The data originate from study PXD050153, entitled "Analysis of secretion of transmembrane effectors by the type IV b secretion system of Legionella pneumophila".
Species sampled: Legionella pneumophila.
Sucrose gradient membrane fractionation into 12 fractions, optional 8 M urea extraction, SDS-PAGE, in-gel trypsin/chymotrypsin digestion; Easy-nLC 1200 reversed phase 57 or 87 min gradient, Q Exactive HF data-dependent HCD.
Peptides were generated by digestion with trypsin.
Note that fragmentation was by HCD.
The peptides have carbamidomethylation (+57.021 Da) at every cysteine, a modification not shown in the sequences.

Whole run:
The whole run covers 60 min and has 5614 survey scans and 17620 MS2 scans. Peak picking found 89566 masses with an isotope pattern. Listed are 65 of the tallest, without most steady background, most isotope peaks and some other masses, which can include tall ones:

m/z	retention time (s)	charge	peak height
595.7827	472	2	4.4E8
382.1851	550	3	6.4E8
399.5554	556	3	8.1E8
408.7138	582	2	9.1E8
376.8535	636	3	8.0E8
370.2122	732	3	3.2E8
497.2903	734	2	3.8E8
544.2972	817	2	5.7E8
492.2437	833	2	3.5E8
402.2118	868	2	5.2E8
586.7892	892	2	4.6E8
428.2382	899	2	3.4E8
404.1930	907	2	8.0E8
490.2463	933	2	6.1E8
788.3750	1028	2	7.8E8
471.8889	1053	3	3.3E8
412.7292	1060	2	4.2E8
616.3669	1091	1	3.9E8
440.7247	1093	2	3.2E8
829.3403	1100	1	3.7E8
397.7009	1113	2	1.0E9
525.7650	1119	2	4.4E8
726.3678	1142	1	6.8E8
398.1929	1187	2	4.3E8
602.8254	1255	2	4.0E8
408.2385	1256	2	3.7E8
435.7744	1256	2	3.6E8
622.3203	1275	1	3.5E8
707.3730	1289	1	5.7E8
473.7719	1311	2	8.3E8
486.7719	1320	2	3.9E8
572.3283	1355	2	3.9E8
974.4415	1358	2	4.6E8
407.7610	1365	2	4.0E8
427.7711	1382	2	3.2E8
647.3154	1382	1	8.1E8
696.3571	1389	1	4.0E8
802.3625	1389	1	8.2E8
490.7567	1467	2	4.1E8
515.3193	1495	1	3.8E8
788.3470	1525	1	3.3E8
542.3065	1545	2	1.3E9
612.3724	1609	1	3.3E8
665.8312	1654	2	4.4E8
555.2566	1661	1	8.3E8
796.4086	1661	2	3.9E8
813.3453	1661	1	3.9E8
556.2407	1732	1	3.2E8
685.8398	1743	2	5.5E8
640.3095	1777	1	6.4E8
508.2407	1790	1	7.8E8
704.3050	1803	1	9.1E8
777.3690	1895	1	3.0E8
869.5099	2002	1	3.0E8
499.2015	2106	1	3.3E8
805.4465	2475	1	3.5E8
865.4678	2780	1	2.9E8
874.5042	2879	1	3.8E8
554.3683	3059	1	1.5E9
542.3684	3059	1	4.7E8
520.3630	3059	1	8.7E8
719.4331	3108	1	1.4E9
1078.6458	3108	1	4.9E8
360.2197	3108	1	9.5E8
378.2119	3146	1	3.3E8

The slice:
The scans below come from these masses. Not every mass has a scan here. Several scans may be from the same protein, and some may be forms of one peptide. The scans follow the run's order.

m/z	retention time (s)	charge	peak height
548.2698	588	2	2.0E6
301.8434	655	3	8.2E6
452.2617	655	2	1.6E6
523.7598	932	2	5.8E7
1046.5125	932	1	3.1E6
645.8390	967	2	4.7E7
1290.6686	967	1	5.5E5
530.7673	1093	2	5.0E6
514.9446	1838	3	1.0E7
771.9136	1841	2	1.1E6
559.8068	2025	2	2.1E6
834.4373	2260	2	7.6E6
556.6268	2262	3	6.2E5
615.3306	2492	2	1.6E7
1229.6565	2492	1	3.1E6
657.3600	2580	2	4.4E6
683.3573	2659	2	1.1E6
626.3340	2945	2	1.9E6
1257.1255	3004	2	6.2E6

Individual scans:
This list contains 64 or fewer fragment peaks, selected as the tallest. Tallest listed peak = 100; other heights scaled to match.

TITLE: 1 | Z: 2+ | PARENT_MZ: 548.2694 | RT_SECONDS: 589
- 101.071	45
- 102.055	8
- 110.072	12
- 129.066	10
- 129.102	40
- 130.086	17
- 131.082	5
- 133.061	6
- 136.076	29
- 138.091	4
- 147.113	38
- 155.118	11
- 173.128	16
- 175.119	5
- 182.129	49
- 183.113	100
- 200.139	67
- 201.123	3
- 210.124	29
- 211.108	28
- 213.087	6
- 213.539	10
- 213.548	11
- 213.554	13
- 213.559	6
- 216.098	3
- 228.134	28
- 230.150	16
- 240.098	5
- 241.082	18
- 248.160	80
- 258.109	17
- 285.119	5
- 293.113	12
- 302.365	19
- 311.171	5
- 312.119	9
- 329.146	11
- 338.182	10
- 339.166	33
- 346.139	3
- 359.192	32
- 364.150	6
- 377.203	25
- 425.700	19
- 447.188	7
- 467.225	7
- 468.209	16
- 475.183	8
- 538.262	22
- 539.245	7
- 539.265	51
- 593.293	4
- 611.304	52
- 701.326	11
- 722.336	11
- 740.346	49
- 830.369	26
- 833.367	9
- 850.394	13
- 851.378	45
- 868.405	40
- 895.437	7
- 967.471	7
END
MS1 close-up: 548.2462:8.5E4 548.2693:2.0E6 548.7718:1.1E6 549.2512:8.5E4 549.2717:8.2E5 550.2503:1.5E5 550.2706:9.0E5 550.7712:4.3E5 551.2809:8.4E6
Peaks accounted for: 101.071 (a1+), 102.055 (immonium E), 129.102 (y1-H2O+), 130.086 (y1-NH3+), 136.076 (immonium Y), 147.113 (y1+), 200.139 (a2+), 210.124 (b2-H2O+), 211.108 (b2-NH3+), 228.134 (b2+), 230.150 (y2-H2O+), 240.098 (int(QE-H2O)), 248.160 (y2+), 258.109 (int(QE)), 293.113 (int(YE)), 329.146 (int(QEA)), 338.182 (b3-H2O+), 339.166 (b3-NH3+), 346.139 (int(EAY-H2O)), 359.192 (y3-H2O+), 364.150 (int(EAY)), 377.203 (y3+), 425.700 (y7-H2O++), 467.225 (b4-H2O+), 468.209 (b4-NH3+), 538.262 (b5-H2O+), 539.245 (b5-NH3+), 539.265 (p-H2O++), 593.293 (y5-H2O+), 611.304 (y5+), 701.326 (b6-H2O+), 722.336 (y6-H2O+), 740.346 (y6+), 830.369 (b7-H2O+), 850.394 (y7-H2O+), 851.378 (y7-NH3+), 868.405 (y7+), 967.471 (y8+)
Peptide call: QVQEAYETK
Confidence in the match: 0.99
Other candidates: -

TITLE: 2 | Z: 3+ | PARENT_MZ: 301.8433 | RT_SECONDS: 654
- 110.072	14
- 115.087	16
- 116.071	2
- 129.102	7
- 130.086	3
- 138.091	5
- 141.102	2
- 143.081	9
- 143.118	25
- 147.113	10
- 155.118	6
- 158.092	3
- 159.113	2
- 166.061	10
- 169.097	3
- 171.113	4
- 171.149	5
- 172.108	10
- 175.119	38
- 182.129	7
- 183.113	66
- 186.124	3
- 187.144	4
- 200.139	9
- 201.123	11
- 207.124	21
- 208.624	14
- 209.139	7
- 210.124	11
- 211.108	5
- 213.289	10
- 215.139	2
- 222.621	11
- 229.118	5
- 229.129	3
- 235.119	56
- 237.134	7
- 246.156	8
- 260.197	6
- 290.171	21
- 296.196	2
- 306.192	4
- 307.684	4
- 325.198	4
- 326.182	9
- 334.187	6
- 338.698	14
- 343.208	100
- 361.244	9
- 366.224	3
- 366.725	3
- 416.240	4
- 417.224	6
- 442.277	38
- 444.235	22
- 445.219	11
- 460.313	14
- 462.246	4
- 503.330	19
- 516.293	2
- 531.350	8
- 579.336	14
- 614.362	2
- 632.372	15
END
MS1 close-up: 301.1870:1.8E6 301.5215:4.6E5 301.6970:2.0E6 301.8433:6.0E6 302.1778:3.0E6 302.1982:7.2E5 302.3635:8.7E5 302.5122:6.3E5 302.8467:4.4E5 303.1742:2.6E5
Peaks accounted for: 110.072 (immonium H), 141.102 (int(PA-CO)), 158.092 (y1-NH3+), 169.097 (int(PA)), 172.108 (y3++), 175.119 (y1+), 200.139 (a2+), 207.124 (int(PH-CO)), 209.139 (int(HV-CO)), 210.124 (b2-H2O+), 211.108 (b2-NH3+), 222.621 (b4-H2O++), 229.129 (y2-NH3+), 235.119 (int(PH)), 237.134 (int(HV)), 246.156 (y2+), 290.171 (y5++), 325.198 (y3-H2O+), 326.182 (y3-NH3+), 334.187 (int(VPH)), 338.698 (y6++), 343.208 (y3+), 442.277 (y4+), 444.235 (b4-H2O+), 445.219 (b4-NH3+), 462.246 (b4+), 579.336 (y5+)
Peptide call: QVPHVPAR
Confidence in the match: 0.99
Other candidates: -

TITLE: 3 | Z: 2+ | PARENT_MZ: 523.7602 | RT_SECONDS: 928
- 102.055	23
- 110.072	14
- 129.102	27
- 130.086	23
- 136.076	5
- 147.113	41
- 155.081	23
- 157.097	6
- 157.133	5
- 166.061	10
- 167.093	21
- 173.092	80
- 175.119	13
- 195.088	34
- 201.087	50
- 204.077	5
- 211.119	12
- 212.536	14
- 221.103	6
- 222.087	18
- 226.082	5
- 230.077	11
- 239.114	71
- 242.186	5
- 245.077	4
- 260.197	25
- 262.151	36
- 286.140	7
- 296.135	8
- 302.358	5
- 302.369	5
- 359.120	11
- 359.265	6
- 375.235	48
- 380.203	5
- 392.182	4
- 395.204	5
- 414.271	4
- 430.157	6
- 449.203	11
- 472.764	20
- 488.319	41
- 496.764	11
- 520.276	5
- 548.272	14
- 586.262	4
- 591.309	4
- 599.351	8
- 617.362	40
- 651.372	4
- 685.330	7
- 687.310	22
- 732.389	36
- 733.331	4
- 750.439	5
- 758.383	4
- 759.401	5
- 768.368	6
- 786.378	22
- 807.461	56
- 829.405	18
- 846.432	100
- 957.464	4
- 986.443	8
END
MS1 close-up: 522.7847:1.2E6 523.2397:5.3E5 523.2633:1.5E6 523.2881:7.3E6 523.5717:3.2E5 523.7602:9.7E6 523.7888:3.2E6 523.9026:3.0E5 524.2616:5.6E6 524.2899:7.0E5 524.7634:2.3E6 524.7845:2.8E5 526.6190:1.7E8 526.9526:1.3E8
Peaks accounted for: 102.055 (immonium E), 173.092 (a2+), 175.119 (y1+), 201.087 (b2+), 230.077 (int(ND)), 245.077 (int(DE)), 262.151 (y2+), 359.120 (int(END)), 375.235 (y3+), 430.157 (b4+), 488.319 (y4+), 599.351 (y5-H2O+), 617.362 (y5+), 732.389 (y6+), 829.405 (y7-NH3+), 846.432 (y7+), 957.464 (y8-H2O+)
Peptide call: AENDEILSR
Confidence in the match: 0.99
Other candidates: -

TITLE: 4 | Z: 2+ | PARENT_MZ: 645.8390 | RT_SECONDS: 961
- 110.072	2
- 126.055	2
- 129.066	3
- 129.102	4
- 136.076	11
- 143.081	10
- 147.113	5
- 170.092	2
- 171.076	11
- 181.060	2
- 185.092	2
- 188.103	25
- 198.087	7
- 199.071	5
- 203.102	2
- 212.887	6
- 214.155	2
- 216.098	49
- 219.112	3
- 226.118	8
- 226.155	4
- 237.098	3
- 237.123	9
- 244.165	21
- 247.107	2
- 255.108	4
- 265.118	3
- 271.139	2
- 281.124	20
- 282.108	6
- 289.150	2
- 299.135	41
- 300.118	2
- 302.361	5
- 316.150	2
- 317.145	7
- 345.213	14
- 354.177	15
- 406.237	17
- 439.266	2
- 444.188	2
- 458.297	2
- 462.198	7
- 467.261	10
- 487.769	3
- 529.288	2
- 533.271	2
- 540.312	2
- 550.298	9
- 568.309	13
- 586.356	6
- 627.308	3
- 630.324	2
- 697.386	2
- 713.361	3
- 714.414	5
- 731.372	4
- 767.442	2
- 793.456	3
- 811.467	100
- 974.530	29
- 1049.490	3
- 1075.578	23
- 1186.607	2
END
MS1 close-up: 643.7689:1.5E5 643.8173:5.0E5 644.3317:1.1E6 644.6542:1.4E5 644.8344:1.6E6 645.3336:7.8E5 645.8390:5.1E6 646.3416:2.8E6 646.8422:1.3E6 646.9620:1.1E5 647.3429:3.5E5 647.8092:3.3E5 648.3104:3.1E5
Peaks accounted for: 129.102 (y1-H2O+), 136.076 (immonium Y), 147.113 (y1+), 185.092 (int(TT-H2O)), 188.103 (a2+), 198.087 (b2-H2O+), 199.071 (b2-NH3+), 203.102 (int(TT)), 216.098 (b2+), 226.118 (int(PQ)), 226.155 (y2-H2O+), 237.123 (int(TY-CO)), 244.165 (y2+), 247.107 (int(TY-H2O)), 265.118 (int(TY)), 289.150 (a3+), 299.135 (b3-H2O+), 300.118 (b3-NH3+), 317.145 (b3+), 345.213 (y3+), 354.177 (int(PQQ)), 406.237 (y7++), 458.297 (y4+), 462.198 (b4-H2O+), 467.261 (int(PQQI)), 487.769 (y8++), 529.288 (y9-H2O++), 568.309 (int(PQQIT)), 586.356 (y5+), 697.386 (y6-NH3+), 714.414 (y6+), 793.456 (y7-H2O+), 811.467 (y7+), 974.530 (y8+), 1075.578 (y9+)
Peptide call: NTTYPQQITPK
Confidence in the match: 0.99
Other candidates: -

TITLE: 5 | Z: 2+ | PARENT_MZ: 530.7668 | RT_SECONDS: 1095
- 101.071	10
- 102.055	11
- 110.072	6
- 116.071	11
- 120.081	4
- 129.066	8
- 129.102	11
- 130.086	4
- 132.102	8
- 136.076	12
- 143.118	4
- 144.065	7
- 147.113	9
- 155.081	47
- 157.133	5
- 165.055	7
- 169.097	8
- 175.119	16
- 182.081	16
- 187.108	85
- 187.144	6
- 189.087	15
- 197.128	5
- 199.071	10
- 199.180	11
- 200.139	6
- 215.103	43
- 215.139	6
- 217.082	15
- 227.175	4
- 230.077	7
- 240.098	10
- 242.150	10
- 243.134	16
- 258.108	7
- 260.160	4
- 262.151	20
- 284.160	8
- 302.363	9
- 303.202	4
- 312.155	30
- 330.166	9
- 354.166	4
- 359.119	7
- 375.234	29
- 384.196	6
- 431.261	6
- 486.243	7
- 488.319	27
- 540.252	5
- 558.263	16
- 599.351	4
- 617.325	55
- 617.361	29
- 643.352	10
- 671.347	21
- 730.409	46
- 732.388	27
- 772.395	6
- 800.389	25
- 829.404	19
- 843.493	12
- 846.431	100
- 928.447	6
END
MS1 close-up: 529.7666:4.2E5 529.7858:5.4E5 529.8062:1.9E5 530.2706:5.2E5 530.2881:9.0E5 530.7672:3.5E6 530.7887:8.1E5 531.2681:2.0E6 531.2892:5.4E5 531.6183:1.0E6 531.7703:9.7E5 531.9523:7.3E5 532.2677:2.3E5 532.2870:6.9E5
Compared with scan 3, this peptide measures about 14.01 Da heavier. The peaks in common include that scan's y1+, y2+, y3+, y4+, y5+, y6+ and y7+. Shifted by that mass: scan 3's b2+ to 215.103.
Peaks accounted for: 102.055 (immonium E), 175.119 (y1+), 187.108 (a2+), 199.180 (int(IL-CO)), 215.103 (b2+), 215.139 (int(EI-CO)), 227.175 (int(IL)), 230.077 (int(ND)), 240.098 (int(E[+14.0157]N-H2O)), 243.134 (int(EI)), 258.108 (int(E[+14.0157]N)), 262.151 (y2+), 359.119 (int(NDE)), 375.234 (y3+), 486.243 (y8-H2O++), 488.319 (y4+), 599.351 (y5-H2O+), 617.361 (y5+), 732.388 (y6+), 829.404 (y7-NH3+), 846.431 (y7+)
Peptide call: AE[+14.0157]NDEILSR
Confidence in the match: 0.90
Other candidates: -

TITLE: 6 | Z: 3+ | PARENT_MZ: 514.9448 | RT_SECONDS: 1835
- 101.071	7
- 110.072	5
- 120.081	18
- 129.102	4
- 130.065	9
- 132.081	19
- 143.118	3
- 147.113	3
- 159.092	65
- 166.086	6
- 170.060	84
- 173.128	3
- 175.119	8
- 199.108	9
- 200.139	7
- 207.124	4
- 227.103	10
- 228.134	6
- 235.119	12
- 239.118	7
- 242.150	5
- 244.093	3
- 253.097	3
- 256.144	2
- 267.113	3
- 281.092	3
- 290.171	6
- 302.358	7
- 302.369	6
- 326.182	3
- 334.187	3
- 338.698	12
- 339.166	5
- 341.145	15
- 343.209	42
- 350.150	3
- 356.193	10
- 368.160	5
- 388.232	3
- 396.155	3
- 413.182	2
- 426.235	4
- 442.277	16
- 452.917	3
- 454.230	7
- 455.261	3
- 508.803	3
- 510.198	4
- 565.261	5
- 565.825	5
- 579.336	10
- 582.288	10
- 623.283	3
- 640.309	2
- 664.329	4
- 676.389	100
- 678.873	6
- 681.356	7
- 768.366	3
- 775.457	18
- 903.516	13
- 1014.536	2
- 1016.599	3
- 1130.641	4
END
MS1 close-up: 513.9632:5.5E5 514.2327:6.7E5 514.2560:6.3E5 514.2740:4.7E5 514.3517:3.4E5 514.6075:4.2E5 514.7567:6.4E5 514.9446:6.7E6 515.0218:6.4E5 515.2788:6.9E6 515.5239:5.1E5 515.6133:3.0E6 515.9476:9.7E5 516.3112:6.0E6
Compared with scan 2, the neutral mass is about 639.30 Da heavier. The peaks in common include that scan's y1+, y3+, y4+, y5+, y5++ and y6++.
Peaks accounted for: 101.071 (immonium Q), 110.072 (immonium H), 159.092 (immonium W), 175.119 (y1+), 199.108 (int(PE-CO)), 200.139 (int(NL-CO)), 207.124 (int(PH-CO)), 227.103 (int(PE)), 228.134 (int(NL)), 235.119 (int(PH)), 242.150 (int(LQ)), 244.093 (int(EN)), 256.144 (a2+), 290.171 (y5++), 326.182 (y3-NH3+), 334.187 (int(VPH)), 338.698 (y6++), 341.145 (int(PEN)), 343.209 (y3+), 356.193 (int(NLQ)), 388.232 (y7++), 413.182 (b3+), 442.277 (y4+), 452.917 (y12+++), 454.230 (int(PENL)), 455.261 (int(NLQV)), 508.803 (y9++), 510.198 (b4-NH3+), 565.825 (y10++), 579.336 (y5+), 582.288 (int(PENLQ)), 623.283 (b5-NH3+), 640.309 (b5+), 676.389 (y6+), 678.873 (y12++), 681.356 (int(PENLQV)), 768.366 (b6+), 775.457 (y7+), 903.516 (y8+), 1016.599 (y9+), 1130.641 (y10+)
Peptide call: WPENLQVPHVPAR
Confidence in the match: 0.99
Other candidates: -

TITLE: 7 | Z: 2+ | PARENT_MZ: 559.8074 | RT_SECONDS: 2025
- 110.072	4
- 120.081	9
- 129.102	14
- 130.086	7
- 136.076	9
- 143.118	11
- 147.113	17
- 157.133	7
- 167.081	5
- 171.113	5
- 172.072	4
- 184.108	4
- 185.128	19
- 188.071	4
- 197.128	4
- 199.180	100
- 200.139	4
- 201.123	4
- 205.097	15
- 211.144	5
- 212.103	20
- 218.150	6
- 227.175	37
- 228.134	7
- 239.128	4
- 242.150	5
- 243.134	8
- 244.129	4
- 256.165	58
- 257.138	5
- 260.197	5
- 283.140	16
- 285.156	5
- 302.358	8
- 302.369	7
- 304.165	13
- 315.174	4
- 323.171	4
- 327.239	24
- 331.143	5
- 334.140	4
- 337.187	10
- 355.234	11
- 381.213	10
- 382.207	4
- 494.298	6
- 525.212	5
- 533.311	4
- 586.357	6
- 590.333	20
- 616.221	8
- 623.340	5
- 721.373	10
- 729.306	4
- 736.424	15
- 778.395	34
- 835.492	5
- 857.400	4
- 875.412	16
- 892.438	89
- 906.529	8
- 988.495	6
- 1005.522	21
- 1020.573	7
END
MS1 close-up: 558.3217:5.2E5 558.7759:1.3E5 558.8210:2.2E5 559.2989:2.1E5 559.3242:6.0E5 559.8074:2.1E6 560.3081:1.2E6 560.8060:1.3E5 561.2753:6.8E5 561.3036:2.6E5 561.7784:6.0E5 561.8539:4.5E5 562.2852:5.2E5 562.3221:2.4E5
Peaks accounted for: 129.102 (y1-H2O+), 130.086 (y1-NH3+), 147.113 (y1+), 172.072 (int(NG)), 199.180 (a2+), 200.139 (int(LN-CO)), 227.175 (b2+), 228.134 (int(LN)), 260.197 (y2+), 285.156 (int(LNG)), 331.143 (int(GCL)), 381.213 (b4-NH3+), 533.311 (y4+), 590.333 (y5+), 721.373 (y6+), 729.306 (b7-NH3+), 778.395 (y7+), 875.412 (y8-NH3+), 892.438 (y8+), 988.495 (y9-NH3+), 1005.522 (y9+)
Peptide call: ILNGMGCLLK
Confidence in the match: 0.99
Other candidates: -

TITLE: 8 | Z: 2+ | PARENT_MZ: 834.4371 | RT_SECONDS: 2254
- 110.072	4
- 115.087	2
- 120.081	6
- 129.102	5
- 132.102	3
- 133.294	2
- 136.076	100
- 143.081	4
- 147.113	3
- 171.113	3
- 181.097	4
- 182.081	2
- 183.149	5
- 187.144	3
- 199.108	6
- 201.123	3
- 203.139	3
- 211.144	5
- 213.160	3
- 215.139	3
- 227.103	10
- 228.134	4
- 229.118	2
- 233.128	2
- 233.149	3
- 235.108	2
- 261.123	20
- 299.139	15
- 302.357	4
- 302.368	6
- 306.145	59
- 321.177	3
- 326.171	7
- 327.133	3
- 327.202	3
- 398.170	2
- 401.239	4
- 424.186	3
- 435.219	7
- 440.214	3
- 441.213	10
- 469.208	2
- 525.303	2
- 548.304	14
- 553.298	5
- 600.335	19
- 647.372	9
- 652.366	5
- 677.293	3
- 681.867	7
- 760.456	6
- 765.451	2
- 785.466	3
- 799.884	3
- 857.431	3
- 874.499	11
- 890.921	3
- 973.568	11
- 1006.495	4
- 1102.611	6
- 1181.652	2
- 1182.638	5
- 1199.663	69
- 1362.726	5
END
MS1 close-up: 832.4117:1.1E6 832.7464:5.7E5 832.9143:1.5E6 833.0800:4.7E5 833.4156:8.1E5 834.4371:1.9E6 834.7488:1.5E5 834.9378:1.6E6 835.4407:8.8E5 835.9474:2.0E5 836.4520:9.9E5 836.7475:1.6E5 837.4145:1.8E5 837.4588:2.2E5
Peaks accounted for: 115.087 (a2+), 129.102 (y1-H2O+), 136.076 (immonium Y), 143.081 (b2+), 147.113 (y1+), 199.108 (int(PE-CO)), 201.123 (int(EV-CO)), 213.160 (int(LV)), 227.103 (int(PE)), 228.134 (int(NL)), 229.118 (int(EV)), 233.128 (int(YP-CO)), 235.108 (int(AY)), 261.123 (int(YP)), 299.139 (int(YY-CO)), 306.145 (b3+), 321.177 (y3+), 326.171 (int(PEV)), 327.133 (int(YY)), 327.202 (int(VNL)), 398.170 (int(AYY)), 424.186 (int(YYP)), 435.219 (y4+), 440.214 (int(PEVN)), 441.213 (a4+), 469.208 (b4+), 548.304 (y5+), 553.298 (int(PEVNL)), 600.335 (y11++), 647.372 (y6+), 652.366 (int(PEVNLV)), 677.293 (b6-H2O+), 681.867 (y12++), 760.456 (y7+), 874.499 (y8+), 973.568 (y9+), 1102.611 (y10+), 1181.652 (y11-H2O+), 1182.638 (y11-NH3+), 1199.663 (y11+), 1362.726 (y12+)
Peptide call: AAYYPEVNLVLNSSK
Confidence in the match: 0.99
Other candidates: -

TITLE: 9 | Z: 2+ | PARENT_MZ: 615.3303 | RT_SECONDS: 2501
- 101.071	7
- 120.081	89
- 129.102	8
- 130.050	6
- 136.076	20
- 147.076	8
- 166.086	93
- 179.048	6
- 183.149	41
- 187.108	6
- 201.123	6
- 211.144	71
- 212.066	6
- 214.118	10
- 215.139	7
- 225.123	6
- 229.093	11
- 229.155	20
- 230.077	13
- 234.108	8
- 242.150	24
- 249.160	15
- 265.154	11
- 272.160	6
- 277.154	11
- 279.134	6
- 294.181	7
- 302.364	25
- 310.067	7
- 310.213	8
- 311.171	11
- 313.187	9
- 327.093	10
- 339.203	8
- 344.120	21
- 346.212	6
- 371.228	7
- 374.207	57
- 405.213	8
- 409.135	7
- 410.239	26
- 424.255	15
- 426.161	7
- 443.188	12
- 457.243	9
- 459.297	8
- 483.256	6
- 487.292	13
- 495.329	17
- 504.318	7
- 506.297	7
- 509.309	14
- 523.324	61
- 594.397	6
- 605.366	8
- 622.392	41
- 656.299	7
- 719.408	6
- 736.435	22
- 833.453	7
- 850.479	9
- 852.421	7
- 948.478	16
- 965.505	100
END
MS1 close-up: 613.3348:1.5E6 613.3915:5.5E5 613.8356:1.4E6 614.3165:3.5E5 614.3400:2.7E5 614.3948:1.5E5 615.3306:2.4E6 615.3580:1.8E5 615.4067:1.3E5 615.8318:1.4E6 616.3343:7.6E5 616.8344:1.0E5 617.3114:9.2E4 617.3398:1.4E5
Peaks accounted for: 120.081 (immonium F), 166.086 (y1+), 183.149 (a2+), 211.144 (b2+), 214.118 (int(VN)), 229.093 (int(NN)), 230.077 (int(ND)), 265.154 (y2+), 310.213 (b3+), 311.171 (int(PVN)), 313.187 (int(VNV)), 344.120 (int(NND)), 410.239 (int(PVNV)), 424.255 (b4+), 443.188 (int(VNND)), 495.329 (a5+), 506.297 (b5-NH3+), 509.309 (int(PVNVV)), 523.324 (b5+), 594.397 (a6+), 605.366 (b6-NH3+), 622.392 (b6+), 719.408 (b7-NH3+), 736.435 (b7+), 833.453 (b8-NH3+), 850.479 (b8+), 948.478 (b9-NH3+), 965.505 (b9+)
Peptide call: LPVNVVNNDVF
Confidence in the match: 0.98
Other candidates: -

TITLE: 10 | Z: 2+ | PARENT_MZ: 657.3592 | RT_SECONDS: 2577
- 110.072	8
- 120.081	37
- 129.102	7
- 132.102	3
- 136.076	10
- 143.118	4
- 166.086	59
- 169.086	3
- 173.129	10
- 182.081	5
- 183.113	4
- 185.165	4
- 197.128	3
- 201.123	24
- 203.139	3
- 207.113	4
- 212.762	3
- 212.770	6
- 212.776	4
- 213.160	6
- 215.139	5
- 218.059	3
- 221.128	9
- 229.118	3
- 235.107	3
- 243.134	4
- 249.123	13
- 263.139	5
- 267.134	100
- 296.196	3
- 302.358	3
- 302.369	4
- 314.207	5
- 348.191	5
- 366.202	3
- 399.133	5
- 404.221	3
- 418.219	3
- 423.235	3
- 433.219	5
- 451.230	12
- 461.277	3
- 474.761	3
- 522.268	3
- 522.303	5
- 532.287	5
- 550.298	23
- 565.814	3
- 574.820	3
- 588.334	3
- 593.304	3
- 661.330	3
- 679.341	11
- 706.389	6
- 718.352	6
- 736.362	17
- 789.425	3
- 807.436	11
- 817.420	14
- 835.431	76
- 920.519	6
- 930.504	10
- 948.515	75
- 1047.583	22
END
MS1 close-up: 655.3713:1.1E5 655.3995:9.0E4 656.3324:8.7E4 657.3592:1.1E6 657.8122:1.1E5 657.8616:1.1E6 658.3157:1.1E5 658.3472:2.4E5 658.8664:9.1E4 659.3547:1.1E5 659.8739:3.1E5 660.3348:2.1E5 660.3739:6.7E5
Peaks accounted for: 110.072 (immonium H), 120.081 (immonium F), 166.086 (y1+), 173.129 (int(VT-CO)), 183.113 (int(VT-H2O)), 185.165 (int(VL-CO)), 201.123 (int(VT)), 213.160 (int(VL)), 215.139 (a2+), 229.118 (int(VE)), 243.134 (b2+), 249.123 (y2-H2O+), 267.134 (y2+), 296.196 (int(LVT-H2O)), 314.207 (int(LVT)), 348.191 (y3-H2O+), 366.202 (y3+), 418.219 (b8++), 423.235 (a4+), 433.219 (b4-H2O+), 451.230 (b4+), 461.277 (y4-H2O+), 474.761 (b9++), 522.303 (a5+), 532.287 (b5-H2O+), 550.298 (b5+), 565.814 (b11-H2O++), 574.820 (b11++), 661.330 (b6-H2O+), 679.341 (b6+), 718.352 (b7-H2O+), 736.362 (b7+), 807.436 (a8+), 817.420 (b8-H2O+), 835.431 (b8+), 920.519 (a9+), 930.504 (b9-H2O+), 948.515 (b9+), 1047.583 (b10+)
Peptide call: ELAHVEGVLVTF
Confidence in the match: 0.99
Other candidates: -

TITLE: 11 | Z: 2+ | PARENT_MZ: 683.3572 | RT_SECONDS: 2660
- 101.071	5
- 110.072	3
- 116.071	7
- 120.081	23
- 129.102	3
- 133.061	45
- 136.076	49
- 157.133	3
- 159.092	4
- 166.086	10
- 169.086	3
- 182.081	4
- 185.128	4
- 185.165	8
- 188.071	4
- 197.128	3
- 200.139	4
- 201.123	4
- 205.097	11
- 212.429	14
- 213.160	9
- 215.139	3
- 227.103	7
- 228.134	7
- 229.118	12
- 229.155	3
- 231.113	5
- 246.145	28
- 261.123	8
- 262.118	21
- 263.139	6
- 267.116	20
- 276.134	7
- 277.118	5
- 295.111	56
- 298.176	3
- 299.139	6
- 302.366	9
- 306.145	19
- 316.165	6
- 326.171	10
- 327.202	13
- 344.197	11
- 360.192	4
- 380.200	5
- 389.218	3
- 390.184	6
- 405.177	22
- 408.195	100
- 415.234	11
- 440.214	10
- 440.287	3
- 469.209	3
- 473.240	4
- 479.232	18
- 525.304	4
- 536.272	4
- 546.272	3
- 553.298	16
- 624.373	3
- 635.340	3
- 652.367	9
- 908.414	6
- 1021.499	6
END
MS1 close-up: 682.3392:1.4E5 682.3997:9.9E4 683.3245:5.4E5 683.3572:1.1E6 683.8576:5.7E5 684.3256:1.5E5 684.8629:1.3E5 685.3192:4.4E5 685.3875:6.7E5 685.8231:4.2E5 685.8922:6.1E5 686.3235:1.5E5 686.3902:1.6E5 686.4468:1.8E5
Compared with scan 8, the neutral mass is about 302.16 Da lighter. The peaks in common include that scan's b3+ and b4+. Moved by the same mass: scan 8's y4+ to 133.061 (y1+ here), y5+ to 246.145 (y2+ here).
Peaks accounted for: 133.061 (y1+), 136.076 (immonium Y), 228.134 (y2-H2O+), 229.118 (y2-NH3+), 246.145 (y2+), 306.145 (b3+), 326.171 (int(PEV)), 327.202 (y3-H2O+), 440.214 (int(PEVN)), 440.287 (y4-H2O+), 469.209 (b4+), 553.298 (int(PEVNL)), 652.367 (int(PEVNLV)), 908.414 (b8+), 1021.499 (b9+)
Peptide call: AAYYPEVNLVLN
Confidence in the match: 0.99
Other candidates: -

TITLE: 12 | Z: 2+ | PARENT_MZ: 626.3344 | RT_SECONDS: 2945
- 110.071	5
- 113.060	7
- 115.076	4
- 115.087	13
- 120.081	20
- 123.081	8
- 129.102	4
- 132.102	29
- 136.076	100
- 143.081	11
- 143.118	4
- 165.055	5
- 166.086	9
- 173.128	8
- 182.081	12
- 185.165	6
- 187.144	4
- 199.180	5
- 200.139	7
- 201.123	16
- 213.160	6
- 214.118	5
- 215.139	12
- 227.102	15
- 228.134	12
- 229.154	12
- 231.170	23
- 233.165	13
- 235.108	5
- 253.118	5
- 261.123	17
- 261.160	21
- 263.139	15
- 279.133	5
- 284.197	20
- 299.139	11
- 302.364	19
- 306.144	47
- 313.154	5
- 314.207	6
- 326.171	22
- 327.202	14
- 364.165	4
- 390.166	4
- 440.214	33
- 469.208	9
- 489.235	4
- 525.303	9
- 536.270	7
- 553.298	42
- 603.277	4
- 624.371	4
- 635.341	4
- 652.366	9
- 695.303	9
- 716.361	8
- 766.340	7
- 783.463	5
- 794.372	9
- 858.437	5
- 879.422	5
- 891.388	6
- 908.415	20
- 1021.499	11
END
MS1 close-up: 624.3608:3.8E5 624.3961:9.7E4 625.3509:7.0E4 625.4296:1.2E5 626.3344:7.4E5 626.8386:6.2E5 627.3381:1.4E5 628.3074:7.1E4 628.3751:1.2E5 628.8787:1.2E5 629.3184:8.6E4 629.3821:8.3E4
Relative to scan 11, this peptide measures about 114.05 Da lighter. The peaks in common include that scan's b3+, b4+, b8+ and b9+. Shifted by that mass: scan 11's y2+ to 132.102 (y1+ here).
Peaks accounted for: 115.087 (a2+), 132.102 (y1+), 136.076 (immonium Y), 143.081 (b2+), 213.160 (y2-H2O+), 231.170 (y2+), 306.144 (b3+), 326.171 (int(PEV)), 327.202 (int(VNL)), 390.166 (int(YPE)), 440.214 (int(PEVN)), 469.208 (b4+), 489.235 (int(YPEV)), 553.298 (int(PEVNL)), 652.366 (int(PEVNLV)), 695.303 (b6+), 783.463 (y7+), 794.372 (b7+), 891.388 (b8-NH3+), 908.415 (b8+), 1021.499 (b9+)
Peptide call: AAYYPEVNLVL
Confidence in the match: 0.99
Other candidates: -

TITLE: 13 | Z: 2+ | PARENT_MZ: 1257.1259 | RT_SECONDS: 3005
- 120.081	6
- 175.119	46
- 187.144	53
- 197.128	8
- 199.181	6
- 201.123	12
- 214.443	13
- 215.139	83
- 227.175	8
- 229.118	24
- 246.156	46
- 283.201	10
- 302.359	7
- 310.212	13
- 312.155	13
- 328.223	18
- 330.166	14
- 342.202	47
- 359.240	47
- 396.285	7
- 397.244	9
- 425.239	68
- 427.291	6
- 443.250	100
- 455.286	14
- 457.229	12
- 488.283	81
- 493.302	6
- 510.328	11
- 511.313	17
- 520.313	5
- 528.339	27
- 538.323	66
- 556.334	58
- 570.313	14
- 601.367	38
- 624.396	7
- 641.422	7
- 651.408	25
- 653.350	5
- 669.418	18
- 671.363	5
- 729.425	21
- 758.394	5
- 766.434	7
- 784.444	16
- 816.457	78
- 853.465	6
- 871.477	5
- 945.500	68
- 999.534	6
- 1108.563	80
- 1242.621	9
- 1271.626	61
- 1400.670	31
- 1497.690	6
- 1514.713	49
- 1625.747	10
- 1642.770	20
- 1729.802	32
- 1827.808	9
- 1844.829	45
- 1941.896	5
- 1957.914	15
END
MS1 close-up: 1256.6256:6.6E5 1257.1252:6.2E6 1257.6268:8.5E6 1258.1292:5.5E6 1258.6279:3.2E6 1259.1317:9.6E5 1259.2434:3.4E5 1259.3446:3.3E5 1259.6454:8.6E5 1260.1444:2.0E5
Peaks accounted for: 175.119 (y1+), 187.144 (a2+), 197.128 (b2-H2O+), 199.181 (int(LL-CO)), 201.123 (int(LD-CO)), 215.139 (b2+), 227.175 (int(LL)), 229.118 (int(LD)), 246.156 (y2+), 310.212 (b3-H2O+), 328.223 (b3+), 342.202 (int(LLD)), 359.240 (y3+), 425.239 (b4-H2O+), 443.250 (b4+), 455.286 (int(LLDL)), 457.229 (int(DLLD)), 488.283 (y4+), 528.339 (a5+), 538.323 (b5-H2O+), 556.334 (b5+), 601.367 (y5+), 641.422 (a6+), 651.408 (b6-H2O+), 669.418 (b6+), 729.425 (y6+), 766.434 (b7-H2O+), 784.444 (b7+), 816.457 (y7+), 853.465 (b8-H2O+), 871.477 (b8+), 945.500 (y8+), 999.534 (b9+), 1108.563 (y9+), 1242.621 (b11+), 1271.626 (y10+), 1400.670 (y11+), 1497.690 (y12-NH3+), 1514.713 (y12+), 1625.747 (y13-NH3+), 1642.770 (y13+), 1729.802 (y14+), 1827.808 (y15-NH3+), 1844.829 (y15+), 1957.914 (y16+)
Peptide call: TLLDLLDSQNEYYESQIELAR
Confidence in the match: 0.99
Other candidates: -

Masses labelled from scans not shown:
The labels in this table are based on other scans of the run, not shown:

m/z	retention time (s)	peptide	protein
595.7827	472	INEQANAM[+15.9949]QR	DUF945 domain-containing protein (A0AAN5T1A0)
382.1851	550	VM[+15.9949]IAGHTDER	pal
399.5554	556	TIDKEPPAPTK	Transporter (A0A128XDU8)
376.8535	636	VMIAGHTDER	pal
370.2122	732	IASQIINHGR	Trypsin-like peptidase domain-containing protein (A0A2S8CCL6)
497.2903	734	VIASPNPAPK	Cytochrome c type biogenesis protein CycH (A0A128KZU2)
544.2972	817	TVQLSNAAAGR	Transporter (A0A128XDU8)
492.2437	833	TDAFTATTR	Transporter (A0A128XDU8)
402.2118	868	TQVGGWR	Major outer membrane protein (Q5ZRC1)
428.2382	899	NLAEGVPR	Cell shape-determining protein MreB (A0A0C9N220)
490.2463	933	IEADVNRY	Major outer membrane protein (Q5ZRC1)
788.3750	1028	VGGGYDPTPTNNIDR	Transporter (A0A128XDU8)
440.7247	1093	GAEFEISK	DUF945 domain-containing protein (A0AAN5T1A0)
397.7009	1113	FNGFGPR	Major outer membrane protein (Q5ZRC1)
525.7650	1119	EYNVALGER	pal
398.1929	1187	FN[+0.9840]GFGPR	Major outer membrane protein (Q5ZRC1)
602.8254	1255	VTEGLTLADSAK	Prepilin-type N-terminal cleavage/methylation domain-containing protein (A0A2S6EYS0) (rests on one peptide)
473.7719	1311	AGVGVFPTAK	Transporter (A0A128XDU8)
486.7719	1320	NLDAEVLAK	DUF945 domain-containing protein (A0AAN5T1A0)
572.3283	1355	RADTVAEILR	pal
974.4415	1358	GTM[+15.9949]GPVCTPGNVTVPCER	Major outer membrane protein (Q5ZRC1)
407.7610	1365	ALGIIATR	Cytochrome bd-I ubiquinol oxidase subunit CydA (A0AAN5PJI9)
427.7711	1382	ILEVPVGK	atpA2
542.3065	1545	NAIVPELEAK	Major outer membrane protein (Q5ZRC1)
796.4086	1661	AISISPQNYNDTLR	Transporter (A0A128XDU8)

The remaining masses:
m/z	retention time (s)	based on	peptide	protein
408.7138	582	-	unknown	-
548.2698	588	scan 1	QVQEAYETK	tolC
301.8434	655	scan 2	QVPHVPAR	tolC
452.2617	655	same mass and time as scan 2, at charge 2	QVPHVPAR	tolC
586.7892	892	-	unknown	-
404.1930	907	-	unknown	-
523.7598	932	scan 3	AENDEILSR	tolC
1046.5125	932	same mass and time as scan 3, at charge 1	AENDEILSR	tolC
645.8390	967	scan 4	NTTYPQQITPK	tolC
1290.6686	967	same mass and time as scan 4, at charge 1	NTTYPQQITPK	tolC
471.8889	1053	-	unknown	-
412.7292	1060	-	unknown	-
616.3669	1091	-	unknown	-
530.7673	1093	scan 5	AE[+14.0157]NDEILSR	tolC
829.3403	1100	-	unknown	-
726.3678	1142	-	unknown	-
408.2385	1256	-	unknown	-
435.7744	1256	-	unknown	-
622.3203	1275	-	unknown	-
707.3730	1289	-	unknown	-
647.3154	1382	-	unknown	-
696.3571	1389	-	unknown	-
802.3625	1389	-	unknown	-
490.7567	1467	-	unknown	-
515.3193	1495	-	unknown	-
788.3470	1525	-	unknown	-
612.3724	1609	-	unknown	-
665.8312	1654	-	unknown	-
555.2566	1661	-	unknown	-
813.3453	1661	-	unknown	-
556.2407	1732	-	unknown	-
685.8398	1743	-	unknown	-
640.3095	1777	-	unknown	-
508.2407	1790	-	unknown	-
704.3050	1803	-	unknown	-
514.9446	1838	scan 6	WPENLQVPHVPAR	tolC
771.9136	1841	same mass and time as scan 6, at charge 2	WPENLQVPHVPAR	tolC
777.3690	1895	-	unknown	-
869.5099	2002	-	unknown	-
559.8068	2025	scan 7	ILNGMGCLLK	tolC
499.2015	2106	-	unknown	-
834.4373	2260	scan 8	AAYYPEVNLVLNSSK	tolC
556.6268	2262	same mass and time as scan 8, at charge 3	AAYYPEVNLVLNSSK	tolC
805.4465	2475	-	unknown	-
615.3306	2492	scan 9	LPVNVVNNDVF	tolC
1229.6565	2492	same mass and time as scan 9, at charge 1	LPVNVVNNDVF	tolC
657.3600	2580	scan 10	ELAHVEGVLVTF	tolC
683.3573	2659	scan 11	AAYYPEVNLVLN	tolC
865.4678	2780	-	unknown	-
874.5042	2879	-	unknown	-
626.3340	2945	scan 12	AAYYPEVNLVL	tolC
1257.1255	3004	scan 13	TLLDLLDSQNEYYESQIELAR	tolC
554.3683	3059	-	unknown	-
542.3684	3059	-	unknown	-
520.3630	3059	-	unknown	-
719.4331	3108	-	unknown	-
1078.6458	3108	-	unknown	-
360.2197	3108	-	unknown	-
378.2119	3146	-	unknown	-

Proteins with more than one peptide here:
- Scans 1, 2, 3, 4, 5, 6, 7, 8, 9, 10, 11, 12 and 13: 12 peptides of Agglutination protein (tolC, Q5ZXA5). These scans cover residues 215-227, 267-281, 321-329, 381-410, 413-422, 428-438, 486-496 and 556-567 of its 574 residues.